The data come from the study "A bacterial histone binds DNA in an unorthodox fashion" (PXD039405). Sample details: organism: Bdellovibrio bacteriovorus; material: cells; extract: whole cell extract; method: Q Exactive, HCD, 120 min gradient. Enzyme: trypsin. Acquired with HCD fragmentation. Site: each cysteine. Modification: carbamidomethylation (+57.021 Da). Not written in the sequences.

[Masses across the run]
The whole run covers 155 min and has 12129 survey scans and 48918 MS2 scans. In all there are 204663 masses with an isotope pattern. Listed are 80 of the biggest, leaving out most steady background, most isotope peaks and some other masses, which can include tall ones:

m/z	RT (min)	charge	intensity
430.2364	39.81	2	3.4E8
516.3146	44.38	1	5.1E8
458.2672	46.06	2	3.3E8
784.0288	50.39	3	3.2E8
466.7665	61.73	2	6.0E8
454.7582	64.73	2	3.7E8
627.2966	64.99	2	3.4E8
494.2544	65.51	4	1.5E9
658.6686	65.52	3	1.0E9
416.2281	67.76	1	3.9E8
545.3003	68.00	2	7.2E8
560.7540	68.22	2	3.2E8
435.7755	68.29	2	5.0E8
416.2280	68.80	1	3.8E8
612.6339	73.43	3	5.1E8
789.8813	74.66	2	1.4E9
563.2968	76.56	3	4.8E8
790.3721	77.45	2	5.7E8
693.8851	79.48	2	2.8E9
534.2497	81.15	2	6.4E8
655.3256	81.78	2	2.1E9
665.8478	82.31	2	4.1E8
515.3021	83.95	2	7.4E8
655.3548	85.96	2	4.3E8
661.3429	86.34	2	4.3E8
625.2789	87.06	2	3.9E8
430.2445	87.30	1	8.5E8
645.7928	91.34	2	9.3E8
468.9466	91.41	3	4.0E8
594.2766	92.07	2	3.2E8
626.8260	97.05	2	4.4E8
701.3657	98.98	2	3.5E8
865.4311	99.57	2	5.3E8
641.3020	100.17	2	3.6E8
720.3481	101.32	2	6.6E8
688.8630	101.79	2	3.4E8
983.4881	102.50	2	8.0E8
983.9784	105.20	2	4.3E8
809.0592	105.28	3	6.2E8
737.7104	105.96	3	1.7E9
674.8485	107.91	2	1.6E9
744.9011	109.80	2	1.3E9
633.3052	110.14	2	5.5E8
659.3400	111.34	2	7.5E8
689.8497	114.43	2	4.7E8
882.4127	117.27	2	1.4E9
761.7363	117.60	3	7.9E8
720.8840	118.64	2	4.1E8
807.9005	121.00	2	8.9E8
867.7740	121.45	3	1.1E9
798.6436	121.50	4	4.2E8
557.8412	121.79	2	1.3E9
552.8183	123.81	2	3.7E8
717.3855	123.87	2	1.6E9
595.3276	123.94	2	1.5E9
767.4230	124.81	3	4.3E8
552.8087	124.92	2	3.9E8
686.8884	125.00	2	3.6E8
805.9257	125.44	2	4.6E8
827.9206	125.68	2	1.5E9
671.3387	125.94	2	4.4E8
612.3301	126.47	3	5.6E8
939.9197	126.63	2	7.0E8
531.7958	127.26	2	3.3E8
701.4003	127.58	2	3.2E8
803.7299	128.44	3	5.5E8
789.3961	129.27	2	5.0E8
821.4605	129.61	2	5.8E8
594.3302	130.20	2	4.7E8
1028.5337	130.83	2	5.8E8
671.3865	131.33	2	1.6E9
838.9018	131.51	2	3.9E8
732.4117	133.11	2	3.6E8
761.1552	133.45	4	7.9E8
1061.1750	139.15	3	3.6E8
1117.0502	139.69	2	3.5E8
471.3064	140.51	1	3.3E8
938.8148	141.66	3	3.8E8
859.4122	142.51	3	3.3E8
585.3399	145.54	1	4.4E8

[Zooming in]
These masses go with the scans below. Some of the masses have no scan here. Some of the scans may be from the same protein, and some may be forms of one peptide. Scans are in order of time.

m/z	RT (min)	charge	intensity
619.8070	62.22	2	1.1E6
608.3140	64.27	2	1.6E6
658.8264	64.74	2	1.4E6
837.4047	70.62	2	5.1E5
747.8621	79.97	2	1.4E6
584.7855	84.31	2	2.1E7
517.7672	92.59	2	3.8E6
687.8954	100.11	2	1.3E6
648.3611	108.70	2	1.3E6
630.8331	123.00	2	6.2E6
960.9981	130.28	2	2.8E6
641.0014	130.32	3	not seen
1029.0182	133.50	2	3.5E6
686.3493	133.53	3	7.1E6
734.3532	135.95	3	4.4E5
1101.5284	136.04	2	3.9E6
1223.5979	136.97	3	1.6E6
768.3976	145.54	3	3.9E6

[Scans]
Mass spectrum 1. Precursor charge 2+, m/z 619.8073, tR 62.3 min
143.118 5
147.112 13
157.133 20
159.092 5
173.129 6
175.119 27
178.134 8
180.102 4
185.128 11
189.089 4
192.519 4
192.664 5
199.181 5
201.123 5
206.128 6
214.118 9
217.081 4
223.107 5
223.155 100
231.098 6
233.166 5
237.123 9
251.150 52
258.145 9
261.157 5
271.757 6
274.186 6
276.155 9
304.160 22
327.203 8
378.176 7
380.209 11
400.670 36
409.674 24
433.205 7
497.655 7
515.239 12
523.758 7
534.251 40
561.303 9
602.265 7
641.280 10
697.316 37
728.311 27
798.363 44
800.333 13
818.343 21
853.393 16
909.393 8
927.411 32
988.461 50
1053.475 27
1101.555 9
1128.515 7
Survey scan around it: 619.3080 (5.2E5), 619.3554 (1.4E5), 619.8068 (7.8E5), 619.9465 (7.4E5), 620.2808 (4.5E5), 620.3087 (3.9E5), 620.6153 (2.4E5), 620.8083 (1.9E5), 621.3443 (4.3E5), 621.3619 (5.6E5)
Plausible peptides:
- HIFISSYDEK	high, 99%
Protein: ABC transporter ATP-binding protein (Bd1769, Q6MM73)
Identified fragments: 147.112 y1, 223.155 a2, 251.150 b2, 258.145 y2-H2O, 276.155 y2, 380.209 b3-H2O, 641.280 y5, 728.311 y6, 988.461 y8, 1101.555 y9

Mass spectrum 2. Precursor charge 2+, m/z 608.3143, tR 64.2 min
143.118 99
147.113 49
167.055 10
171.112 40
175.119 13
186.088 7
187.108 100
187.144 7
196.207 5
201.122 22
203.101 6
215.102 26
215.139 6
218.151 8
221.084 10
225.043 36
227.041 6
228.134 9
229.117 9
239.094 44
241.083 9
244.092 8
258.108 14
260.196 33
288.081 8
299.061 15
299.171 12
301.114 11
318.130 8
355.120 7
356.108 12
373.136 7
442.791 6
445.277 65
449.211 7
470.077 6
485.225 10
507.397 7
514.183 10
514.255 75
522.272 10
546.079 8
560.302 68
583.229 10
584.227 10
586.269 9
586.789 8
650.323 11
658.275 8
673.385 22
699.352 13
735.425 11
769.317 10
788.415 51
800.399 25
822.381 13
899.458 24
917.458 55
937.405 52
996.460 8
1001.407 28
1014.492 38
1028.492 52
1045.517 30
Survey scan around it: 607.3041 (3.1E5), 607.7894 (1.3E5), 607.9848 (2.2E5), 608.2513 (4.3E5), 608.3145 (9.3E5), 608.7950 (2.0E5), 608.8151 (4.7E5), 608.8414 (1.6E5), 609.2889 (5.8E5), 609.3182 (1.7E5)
Plausible peptides:
- AVQEDLDGQIK	high, 99%
Protein: Flagellar hook-associated protein 1 (flgK, Q6MQD3)
Identified fragments: 143.118 a2, 147.113 y1, 171.112 b2, 186.088 int(GQ), 201.122 int(DL-CO), 228.134 int(VQ), 229.117 int(DL), 258.108 int(QE), 260.196 y2, 299.171 b3, 301.114 int(DGQ), 373.136 int(QED), 445.277 y4, 514.255 y9-H2O++, 560.302 y5, 673.385 y6, 788.415 y7, 917.458 y8, 1028.492 y9-NH3, 1045.517 y9

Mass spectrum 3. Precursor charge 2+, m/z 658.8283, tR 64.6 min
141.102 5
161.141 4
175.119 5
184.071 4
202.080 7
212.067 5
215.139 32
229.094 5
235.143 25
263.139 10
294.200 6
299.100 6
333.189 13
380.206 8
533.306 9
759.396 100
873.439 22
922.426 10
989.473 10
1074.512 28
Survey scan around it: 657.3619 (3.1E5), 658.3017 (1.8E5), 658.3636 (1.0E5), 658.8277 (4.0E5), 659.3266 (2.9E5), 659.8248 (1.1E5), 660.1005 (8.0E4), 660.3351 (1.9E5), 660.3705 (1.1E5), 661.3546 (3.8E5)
Plausible peptides:
- ELSNNPESLASR	high, 99%
Protein: Flagellar hook-associated protein 1 (flgK, Q6MQD3)
Identified fragments: 175.119 y1, 184.071 int(SN-H2O), 202.080 int(SN), 215.139 a2, 229.094 int(NN), 333.189 y3, 380.206 y7++, 533.306 y5, 759.396 y7, 873.439 y8, 1074.512 y10

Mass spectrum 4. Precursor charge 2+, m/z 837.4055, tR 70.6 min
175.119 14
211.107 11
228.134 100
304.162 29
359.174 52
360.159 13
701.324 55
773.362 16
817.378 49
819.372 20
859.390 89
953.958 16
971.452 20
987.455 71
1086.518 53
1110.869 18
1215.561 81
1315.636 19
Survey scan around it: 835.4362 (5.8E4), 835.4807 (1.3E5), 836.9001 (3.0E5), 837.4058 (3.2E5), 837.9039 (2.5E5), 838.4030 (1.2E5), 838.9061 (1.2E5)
Plausible peptides:
- VQMVEVQGTPANDER at M+1	high, 99%
Protein: Flagellar hook-associated protein 1 (flgK, Q6MQD3)
Identified fragments: 175.119 y1, 211.107 b2-NH3, 228.134 b2, 304.162 y2, 359.174 b3, 360.159 int(MVE), 701.324 y6, 859.390 y8, 987.455 y9, 1086.518 y10, 1215.561 y11

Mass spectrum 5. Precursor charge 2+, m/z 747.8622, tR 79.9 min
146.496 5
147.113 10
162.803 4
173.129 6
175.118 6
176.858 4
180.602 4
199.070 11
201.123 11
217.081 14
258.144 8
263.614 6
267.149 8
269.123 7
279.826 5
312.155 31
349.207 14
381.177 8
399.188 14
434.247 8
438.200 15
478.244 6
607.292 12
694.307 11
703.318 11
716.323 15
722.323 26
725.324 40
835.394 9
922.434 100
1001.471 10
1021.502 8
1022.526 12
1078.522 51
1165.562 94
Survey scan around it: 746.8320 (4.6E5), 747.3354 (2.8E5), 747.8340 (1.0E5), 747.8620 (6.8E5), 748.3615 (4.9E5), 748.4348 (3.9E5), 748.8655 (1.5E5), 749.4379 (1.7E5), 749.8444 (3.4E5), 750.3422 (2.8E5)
Plausible peptides:
- ESISGVSLDEETTK	high, 99%
Protein: Flagellar hook-associated protein 1 (flgK, Q6MQD3)
Identified fragments: 147.113 y1, 173.129 int(SI-CO), 199.070 b2-H2O, 201.123 int(SI), 217.081 b2, 258.144 int(ISG), 312.155 b3-H2O, 349.207 y3, 399.188 b4-H2O, 607.292 y5, 722.323 y6, 922.434 y8, 1021.502 y9, 1078.522 y10, 1165.562 y11

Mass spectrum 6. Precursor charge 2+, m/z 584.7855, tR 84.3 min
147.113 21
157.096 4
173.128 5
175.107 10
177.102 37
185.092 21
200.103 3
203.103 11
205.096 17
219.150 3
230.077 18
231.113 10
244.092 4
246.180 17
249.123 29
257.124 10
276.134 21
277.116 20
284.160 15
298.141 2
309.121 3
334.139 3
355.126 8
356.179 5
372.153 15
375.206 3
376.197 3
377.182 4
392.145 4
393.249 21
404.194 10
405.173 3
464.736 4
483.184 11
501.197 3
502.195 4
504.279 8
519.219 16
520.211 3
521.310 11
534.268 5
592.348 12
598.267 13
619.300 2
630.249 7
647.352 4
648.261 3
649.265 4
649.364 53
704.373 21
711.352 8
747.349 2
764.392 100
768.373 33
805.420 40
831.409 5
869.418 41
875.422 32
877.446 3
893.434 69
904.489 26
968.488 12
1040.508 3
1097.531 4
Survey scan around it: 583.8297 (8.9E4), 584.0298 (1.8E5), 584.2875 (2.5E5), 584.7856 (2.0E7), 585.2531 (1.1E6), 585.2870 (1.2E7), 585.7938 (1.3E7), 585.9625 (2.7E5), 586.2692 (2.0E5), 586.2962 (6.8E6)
Plausible peptides: unassigned

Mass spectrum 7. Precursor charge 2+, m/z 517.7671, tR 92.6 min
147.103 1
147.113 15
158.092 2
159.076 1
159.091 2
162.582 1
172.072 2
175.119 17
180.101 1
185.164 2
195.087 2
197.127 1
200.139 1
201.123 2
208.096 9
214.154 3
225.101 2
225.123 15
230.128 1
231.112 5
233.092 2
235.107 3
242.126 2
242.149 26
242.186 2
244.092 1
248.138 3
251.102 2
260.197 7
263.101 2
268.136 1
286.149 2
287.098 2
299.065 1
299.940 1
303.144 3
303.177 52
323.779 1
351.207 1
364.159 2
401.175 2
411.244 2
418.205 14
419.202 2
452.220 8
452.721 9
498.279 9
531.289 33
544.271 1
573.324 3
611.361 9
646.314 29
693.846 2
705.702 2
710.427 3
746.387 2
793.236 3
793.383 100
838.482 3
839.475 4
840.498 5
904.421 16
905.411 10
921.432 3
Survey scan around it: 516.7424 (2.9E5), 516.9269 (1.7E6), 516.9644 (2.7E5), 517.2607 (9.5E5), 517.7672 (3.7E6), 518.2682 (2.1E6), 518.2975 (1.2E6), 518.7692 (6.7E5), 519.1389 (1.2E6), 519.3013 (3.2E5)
Plausible peptides:
- LQFDIDGAR	high, 99%
Protein: Uncharacterized protein (Bd0622, Q6MQ61)
Identified fragments: 158.092 y1-NH3, 175.119 y1, 214.154 a2, 225.123 b2-NH3, 235.107 int(FD-CO), 242.149 b2, 244.092 int(DGA), 263.101 int(FD), 286.149 y3-NH3, 303.177 y3, 401.175 y4-NH3, 418.205 y4, 452.220 y8-H2O++, 452.721 y8-H2O++ 13C, 531.289 y5, 646.314 y6, 793.383 y7, 904.421 y8-NH3

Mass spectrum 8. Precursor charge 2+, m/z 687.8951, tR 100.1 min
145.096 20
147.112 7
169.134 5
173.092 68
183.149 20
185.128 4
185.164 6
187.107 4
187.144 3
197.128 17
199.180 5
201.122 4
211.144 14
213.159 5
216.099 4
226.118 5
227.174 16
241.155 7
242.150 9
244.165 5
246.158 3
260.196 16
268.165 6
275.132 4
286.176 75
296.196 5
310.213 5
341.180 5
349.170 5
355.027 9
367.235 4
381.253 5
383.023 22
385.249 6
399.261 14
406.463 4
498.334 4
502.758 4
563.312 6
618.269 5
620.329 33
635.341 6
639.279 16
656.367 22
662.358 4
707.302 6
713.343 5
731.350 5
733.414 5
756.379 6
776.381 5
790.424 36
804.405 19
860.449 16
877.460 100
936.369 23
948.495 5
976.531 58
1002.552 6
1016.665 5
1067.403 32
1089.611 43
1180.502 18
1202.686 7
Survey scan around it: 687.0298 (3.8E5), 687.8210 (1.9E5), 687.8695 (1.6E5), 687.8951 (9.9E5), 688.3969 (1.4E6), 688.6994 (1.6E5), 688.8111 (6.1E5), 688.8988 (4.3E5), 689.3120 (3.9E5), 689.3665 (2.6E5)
Plausible peptides:
- TAILVSGIGSSELK	high, 99%
Protein: Flagellar hook-associated protein 1 (flgK, Q6MQD3)
Identified fragments: 145.096 a2, 147.112 y1, 173.092 b2, 185.128 int(AI), 185.164 int(LV-CO), 187.107 int(VS), 199.180 int(IL-CO), 213.159 int(LV), 227.174 int(IL), 260.196 y2, 268.165 b3-H2O, 286.176 b3, 381.253 b4-H2O, 399.261 b4, 498.334 b5, 563.312 y5, 620.329 y6, 733.414 y7, 790.424 y8, 860.449 y9-NH3, 877.460 y9, 976.531 y10, 1089.611 y11, 1202.686 y12

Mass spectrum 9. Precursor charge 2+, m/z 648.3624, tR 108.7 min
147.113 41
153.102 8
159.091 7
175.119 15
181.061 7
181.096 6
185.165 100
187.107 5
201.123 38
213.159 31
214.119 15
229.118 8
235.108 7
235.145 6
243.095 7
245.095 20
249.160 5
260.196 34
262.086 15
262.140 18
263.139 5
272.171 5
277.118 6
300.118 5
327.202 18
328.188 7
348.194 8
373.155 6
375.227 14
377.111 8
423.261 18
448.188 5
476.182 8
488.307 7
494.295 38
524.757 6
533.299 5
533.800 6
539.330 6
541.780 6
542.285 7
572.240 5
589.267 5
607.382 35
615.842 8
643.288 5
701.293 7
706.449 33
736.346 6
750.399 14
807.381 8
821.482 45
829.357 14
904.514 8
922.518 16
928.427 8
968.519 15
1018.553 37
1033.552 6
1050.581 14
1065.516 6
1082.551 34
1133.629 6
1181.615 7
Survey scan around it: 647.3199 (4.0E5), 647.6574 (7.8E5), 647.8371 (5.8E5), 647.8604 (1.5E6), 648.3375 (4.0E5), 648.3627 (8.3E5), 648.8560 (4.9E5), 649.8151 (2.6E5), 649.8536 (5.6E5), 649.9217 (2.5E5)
Plausible peptides:
- IVNM(+15.99)DVIAYLK at M+1	high, 99%
Protein: Uncharacterized protein (Bd0622, Q6MQ61)
Identified fragments: 147.113 y1, 185.165 a2, 213.159 b2, 214.119 int(VN), 235.108 int(AY), 260.196 y2, 262.086 int(NM(+15.99)), 327.202 b3, 328.188 int(DVI), 348.194 int(IAY), 377.111 int(NM(+15.99)D), 423.261 y3, 476.182 int(VNM(+15.99)D), 494.295 y4, 541.780 y9++, 542.285 y9++ 13C, 572.240 b5-NH3, 589.267 b5, 607.382 y5, 706.449 y6, 821.482 y7, 904.514 y8-CH4SO, 968.519 y8, 1018.553 y9-CH4SO, 1065.516 y9-NH3, 1082.551 y9, 1181.615 y10

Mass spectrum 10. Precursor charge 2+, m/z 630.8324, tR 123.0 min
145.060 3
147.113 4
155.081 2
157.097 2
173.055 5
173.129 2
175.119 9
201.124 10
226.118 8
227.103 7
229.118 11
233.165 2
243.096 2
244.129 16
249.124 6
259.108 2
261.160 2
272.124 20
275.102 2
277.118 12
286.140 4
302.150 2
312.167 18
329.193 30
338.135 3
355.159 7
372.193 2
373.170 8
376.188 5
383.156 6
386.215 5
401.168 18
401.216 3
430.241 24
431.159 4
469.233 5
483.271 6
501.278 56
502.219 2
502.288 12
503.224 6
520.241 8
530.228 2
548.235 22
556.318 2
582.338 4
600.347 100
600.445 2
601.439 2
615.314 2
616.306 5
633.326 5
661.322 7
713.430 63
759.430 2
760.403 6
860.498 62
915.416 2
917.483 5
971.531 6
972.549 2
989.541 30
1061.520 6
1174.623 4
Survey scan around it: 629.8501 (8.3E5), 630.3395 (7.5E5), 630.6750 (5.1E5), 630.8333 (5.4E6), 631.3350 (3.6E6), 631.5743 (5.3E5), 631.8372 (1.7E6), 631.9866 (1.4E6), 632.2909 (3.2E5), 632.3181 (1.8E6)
Plausible peptides: unknown

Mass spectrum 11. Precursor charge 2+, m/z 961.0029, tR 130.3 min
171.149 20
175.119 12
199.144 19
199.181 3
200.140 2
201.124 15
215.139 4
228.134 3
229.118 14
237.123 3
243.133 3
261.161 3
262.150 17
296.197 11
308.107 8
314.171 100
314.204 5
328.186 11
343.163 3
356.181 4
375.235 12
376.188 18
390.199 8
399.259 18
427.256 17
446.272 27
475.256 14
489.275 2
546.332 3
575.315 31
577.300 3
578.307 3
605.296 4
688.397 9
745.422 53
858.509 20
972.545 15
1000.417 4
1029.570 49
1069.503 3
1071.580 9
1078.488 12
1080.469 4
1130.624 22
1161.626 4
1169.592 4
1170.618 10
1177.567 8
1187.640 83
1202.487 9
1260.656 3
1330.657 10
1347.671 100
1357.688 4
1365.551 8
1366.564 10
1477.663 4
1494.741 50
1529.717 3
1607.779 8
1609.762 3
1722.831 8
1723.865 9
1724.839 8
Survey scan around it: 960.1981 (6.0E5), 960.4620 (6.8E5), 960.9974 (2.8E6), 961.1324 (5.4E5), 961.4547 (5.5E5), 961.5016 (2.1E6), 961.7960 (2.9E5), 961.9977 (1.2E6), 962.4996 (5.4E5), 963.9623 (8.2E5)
Plausible peptides:
- VVDLFCGTGNLGIEALSR	fairly high, 90%
Protein: Uncharacterized protein (Bd0622, Q6MQ61)
Identified fragments: 171.149 a2, 175.119 y1, 199.144 b2, 200.140 int(NL-CO), 201.124 int(LS), 215.139 int(IE-CO), 228.134 int(NL), 229.118 int(DL), 243.133 int(IE), 261.161 int(LF), 262.150 y2, 308.107 int(FC), 314.171 b3, 328.186 int(VDL), 375.235 y3, 376.188 int(DLF), 399.259 a4, 427.256 b4, 446.272 y4, 475.256 int(VDLF), 575.315 y5, 688.397 y6, 745.422 y7, 858.509 y8, 972.545 y9, 1029.570 y10, 1130.624 y11, 1170.618 y12-NH3, 1187.640 y12, 1347.671 y13, 1494.741 y14, 1529.717 b15-NH3

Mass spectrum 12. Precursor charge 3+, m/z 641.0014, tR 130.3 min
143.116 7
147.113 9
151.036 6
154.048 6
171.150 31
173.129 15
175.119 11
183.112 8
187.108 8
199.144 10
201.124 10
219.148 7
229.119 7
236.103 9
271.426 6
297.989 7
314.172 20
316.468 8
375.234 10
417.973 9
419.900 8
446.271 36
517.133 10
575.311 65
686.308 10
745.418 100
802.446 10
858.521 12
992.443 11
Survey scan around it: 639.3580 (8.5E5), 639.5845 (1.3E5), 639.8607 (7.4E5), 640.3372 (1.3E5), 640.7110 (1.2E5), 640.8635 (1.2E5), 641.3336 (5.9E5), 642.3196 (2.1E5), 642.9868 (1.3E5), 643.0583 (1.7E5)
Same neutral mass as scan 11, at another charge and at about the same time. The peaks in common include scan 11's b2, b3, y1, y3, y4, y5 and y7.
Plausible peptides:
- VVDLFCGTGNLGIEALSR	fairly high, 90%
Protein: Uncharacterized protein (Bd0622, Q6MQ61)
Identified fragments: 171.150 a2, 173.129 int(LS-CO), 175.119 y1, 183.112 int(LS-H2O), 199.144 b2, 201.124 int(LS), 229.119 int(DL), 314.172 b3, 375.234 y3, 446.271 y4, 575.311 y5, 745.418 y7

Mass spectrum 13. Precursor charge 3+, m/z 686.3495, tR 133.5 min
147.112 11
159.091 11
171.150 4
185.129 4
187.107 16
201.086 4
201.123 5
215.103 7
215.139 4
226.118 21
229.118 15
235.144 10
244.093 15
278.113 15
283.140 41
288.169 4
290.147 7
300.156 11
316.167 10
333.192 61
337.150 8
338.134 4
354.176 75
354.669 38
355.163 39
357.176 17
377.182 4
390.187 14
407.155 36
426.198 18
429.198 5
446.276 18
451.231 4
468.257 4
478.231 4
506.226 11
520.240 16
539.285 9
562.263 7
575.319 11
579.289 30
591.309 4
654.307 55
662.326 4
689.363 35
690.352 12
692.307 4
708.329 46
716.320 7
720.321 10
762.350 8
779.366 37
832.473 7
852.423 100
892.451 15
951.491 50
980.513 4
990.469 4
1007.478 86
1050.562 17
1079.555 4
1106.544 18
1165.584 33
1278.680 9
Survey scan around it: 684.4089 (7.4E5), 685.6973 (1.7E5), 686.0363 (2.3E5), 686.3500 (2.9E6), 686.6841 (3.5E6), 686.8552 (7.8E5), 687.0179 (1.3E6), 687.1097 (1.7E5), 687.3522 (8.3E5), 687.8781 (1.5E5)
Plausible peptides:
- PGQAPQEALDVVYNEIWK	fairly high, 90%
Identified fragments: 147.112 y1, 159.091 Imm-W, 185.129 int(AL), 187.107 int(DV-CO), 201.086 int(EA), 201.123 int(LD-CO), 215.103 int(DV), 226.118 int(PQ), 229.118 int(LD), 244.093 int(NE), 278.113 int(YN), 283.140 b3, 300.156 int(ALD), 316.167 y2-NH3, 333.192 y2, 337.150 b4-NH3, 354.176 b4, 355.163 int(PQE), 357.176 int(NEI), 377.182 int(VYN), 407.155 int(YNE), 426.198 int(APQE), 429.198 int(EALD), 446.276 y3, 451.231 b5, 506.226 int(VYNE), 520.240 int(YNEI), 539.285 int(PQEAL), 562.263 b6-NH3, 575.319 y4, 579.289 b6, 654.307 int(PQEALD), 689.363 y5, 708.329 b7, 762.350 b8-NH3, 779.366 b8, 852.423 y6, 892.451 b9, 951.491 y7, 1007.478 b10, 1050.562 y8, 1106.544 b11, 1165.584 y9, 1278.680 y10

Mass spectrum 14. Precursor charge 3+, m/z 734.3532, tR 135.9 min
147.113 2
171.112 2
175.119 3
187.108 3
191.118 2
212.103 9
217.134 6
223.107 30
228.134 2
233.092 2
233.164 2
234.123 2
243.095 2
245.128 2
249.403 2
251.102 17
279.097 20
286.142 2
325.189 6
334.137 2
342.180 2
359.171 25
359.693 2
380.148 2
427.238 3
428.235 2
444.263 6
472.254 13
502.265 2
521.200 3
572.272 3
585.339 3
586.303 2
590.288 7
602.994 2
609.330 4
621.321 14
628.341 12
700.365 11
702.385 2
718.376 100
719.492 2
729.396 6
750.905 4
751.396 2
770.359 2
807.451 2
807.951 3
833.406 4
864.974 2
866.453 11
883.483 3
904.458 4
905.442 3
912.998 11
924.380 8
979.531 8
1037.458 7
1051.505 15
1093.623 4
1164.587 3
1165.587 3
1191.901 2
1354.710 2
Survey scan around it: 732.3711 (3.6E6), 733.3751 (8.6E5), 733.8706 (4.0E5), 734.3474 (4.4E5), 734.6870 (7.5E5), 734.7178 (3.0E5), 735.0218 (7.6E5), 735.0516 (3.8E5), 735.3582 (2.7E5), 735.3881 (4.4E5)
Plausible peptides:
- SYEGEPFNIIFADPPFTEK	high, 99%
Protein: Uncharacterized protein (Bd0622, Q6MQ61)
Identified fragments: 147.113 y1, 217.134 int(PF-CO), 223.107 a2, 228.134 int(NI), 233.092 b2-H2O, 245.128 int(PF), 251.102 b2, 334.137 int(FAD), 342.180 int(PPF), 359.171 int(PFN), 359.693 y6++, 380.148 b3, 472.254 int(PFNI), 572.272 int(PPFTE), 585.339 int(PFNII), 621.321 y5, 700.365 y6-H2O, 718.376 y6, 833.406 y7, 924.380 b8, 1037.458 b9, 1051.505 y9, 1164.587 y10, 1165.587 y10 13C

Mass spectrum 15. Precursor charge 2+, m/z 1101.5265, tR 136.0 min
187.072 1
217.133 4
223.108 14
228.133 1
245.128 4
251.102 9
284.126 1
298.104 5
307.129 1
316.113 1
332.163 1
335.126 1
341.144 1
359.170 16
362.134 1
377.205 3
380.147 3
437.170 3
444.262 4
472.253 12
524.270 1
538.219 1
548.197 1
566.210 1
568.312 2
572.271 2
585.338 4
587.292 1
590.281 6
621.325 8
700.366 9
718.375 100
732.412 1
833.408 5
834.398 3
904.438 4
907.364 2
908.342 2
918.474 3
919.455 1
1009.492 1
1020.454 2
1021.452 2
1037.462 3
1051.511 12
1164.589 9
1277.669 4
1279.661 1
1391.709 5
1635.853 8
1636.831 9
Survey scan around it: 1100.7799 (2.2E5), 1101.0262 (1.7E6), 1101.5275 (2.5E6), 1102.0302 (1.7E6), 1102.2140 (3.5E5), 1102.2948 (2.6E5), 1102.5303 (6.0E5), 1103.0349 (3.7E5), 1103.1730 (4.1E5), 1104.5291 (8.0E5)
Plausible peptides:
- SYEGEPFNIIFADPPFTEK at M+1	high, 99%
Protein: Uncharacterized protein (Bd0622, Q6MQ61)
Identified fragments: 187.072 int(EG), 217.133 int(PF-CO), 223.108 a2, 228.133 int(NI), 245.128 int(PF), 251.102 b2, 284.126 int(GEP), 298.104 int(EGE-H2O), 316.113 int(EGE), 359.170 int(PFN), 362.134 b3-H2O, 377.205 y3, 380.147 b3, 437.170 b4, 472.253 int(PFNI), 524.270 y4, 538.219 a5, 548.197 b5-H2O, 566.210 b5, 572.271 int(PPFTE), 585.338 int(PFNII), 621.325 y5, 700.366 y6-H2O, 718.375 y6, 732.412 int(PFNIIF), 833.408 y7, 904.438 y8, 907.364 b8-NH3, 1037.462 b9, 1051.511 y9, 1164.589 y10, 1277.669 y11, 1391.709 y12, 1635.853 y14

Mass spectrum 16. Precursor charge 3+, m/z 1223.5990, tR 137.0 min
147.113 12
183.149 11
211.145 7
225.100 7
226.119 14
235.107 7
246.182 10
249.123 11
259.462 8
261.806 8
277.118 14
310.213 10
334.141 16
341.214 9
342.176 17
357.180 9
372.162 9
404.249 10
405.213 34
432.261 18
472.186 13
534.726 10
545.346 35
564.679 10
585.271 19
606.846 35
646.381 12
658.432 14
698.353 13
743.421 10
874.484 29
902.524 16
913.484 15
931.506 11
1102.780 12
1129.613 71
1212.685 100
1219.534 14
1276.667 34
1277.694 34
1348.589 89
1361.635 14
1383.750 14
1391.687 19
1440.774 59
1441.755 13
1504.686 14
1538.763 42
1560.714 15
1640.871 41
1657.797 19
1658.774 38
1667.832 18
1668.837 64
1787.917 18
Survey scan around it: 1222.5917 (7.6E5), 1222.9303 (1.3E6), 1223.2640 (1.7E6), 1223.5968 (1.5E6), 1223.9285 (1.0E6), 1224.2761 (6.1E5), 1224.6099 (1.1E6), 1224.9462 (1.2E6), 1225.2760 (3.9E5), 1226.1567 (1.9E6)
Plausible peptides:
- FEGVSFTHEGQEPIVQNVEFDFPMNEILWVK at M+3	fairly high, 95%
Protein: ABC transporter ATP-binding protein (Bd1769, Q6MM73)
Identified fragments: 147.113 y1, 246.182 y2, 249.123 a2, 277.118 b2, 310.213 int(PIV), 334.141 b3, 342.176 int(VQN), 357.180 int(NEI), 432.261 y3, 472.186 int(PMNE), 545.346 y4, 585.271 int(PMNEI), 658.432 y5, 698.353 int(PMNEIL), 1129.613 y9, 1219.534 b11, 1276.667 y10, 1348.589 b12, 1391.687 y11, 1504.686 b26++, 1538.763 y12, 1657.797 b15, 1667.832 y13, 1668.837 y13 13C

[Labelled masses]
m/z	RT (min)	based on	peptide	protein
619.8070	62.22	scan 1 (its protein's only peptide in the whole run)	HIFISSYDEK	ABC transporter ATP-binding protein (Q6MM73) (rests on one peptide)
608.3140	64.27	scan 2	AVQEDLDGQIK	flgK
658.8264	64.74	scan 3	ELSNNPESLASR	flgK
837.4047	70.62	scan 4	VQMVEVQGTPANDER at M+1	flgK
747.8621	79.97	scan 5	ESISGVSLDEETTK	flgK
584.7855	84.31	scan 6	unknown	-
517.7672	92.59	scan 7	LQFDIDGAR	Uncharacterized protein (Q6MQ61)
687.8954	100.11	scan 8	TAILVSGIGSSELK	flgK
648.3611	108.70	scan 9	IVNM(+15.99)DVIAYLK at M+1	Uncharacterized protein (Q6MQ61)
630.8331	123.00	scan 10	unknown	-
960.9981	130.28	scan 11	VVDLFCGTGNLGIEALSR	Uncharacterized protein (Q6MQ61)
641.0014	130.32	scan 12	VVDLFCGTGNLGIEALSR	Uncharacterized protein (Q6MQ61)
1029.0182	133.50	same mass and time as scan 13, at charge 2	PGQAPQEALDVVYNEIWK	-
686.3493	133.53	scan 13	PGQAPQEALDVVYNEIWK	-
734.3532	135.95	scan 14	SYEGEPFNIIFADPPFTEK	Uncharacterized protein (Q6MQ61)
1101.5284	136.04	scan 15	SYEGEPFNIIFADPPFTEK at M+1	Uncharacterized protein (Q6MQ61)
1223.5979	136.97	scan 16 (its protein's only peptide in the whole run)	FEGVSFTHEGQEPIVQNVEFDFPMNEILWVK at M+3	ABC transporter ATP-binding protein (Q6MM73) (rests on one peptide)
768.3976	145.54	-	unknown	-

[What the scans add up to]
- Scans 1 and 16: 2 peptides of ABC transporter ATP-binding protein (Bd1769, Q6MM73). These scans cover residues 8-38 and 196-205 of its 236 residues.
- Scans 2, 3, 4, 5 and 8: 5 peptides of Flagellar hook-associated protein 1 (flgK, Q6MQD3). These scans cover residues 123-134, 157-167, 187-201, 234-247 and 425-438 of its 469 residues.
- Scans 7, 9, 11, 12, 14 and 15: 4 peptides of Uncharacterized protein (Bd0622, Q6MQ61). These scans cover residues 36-62 and 96-125 of its 199 residues.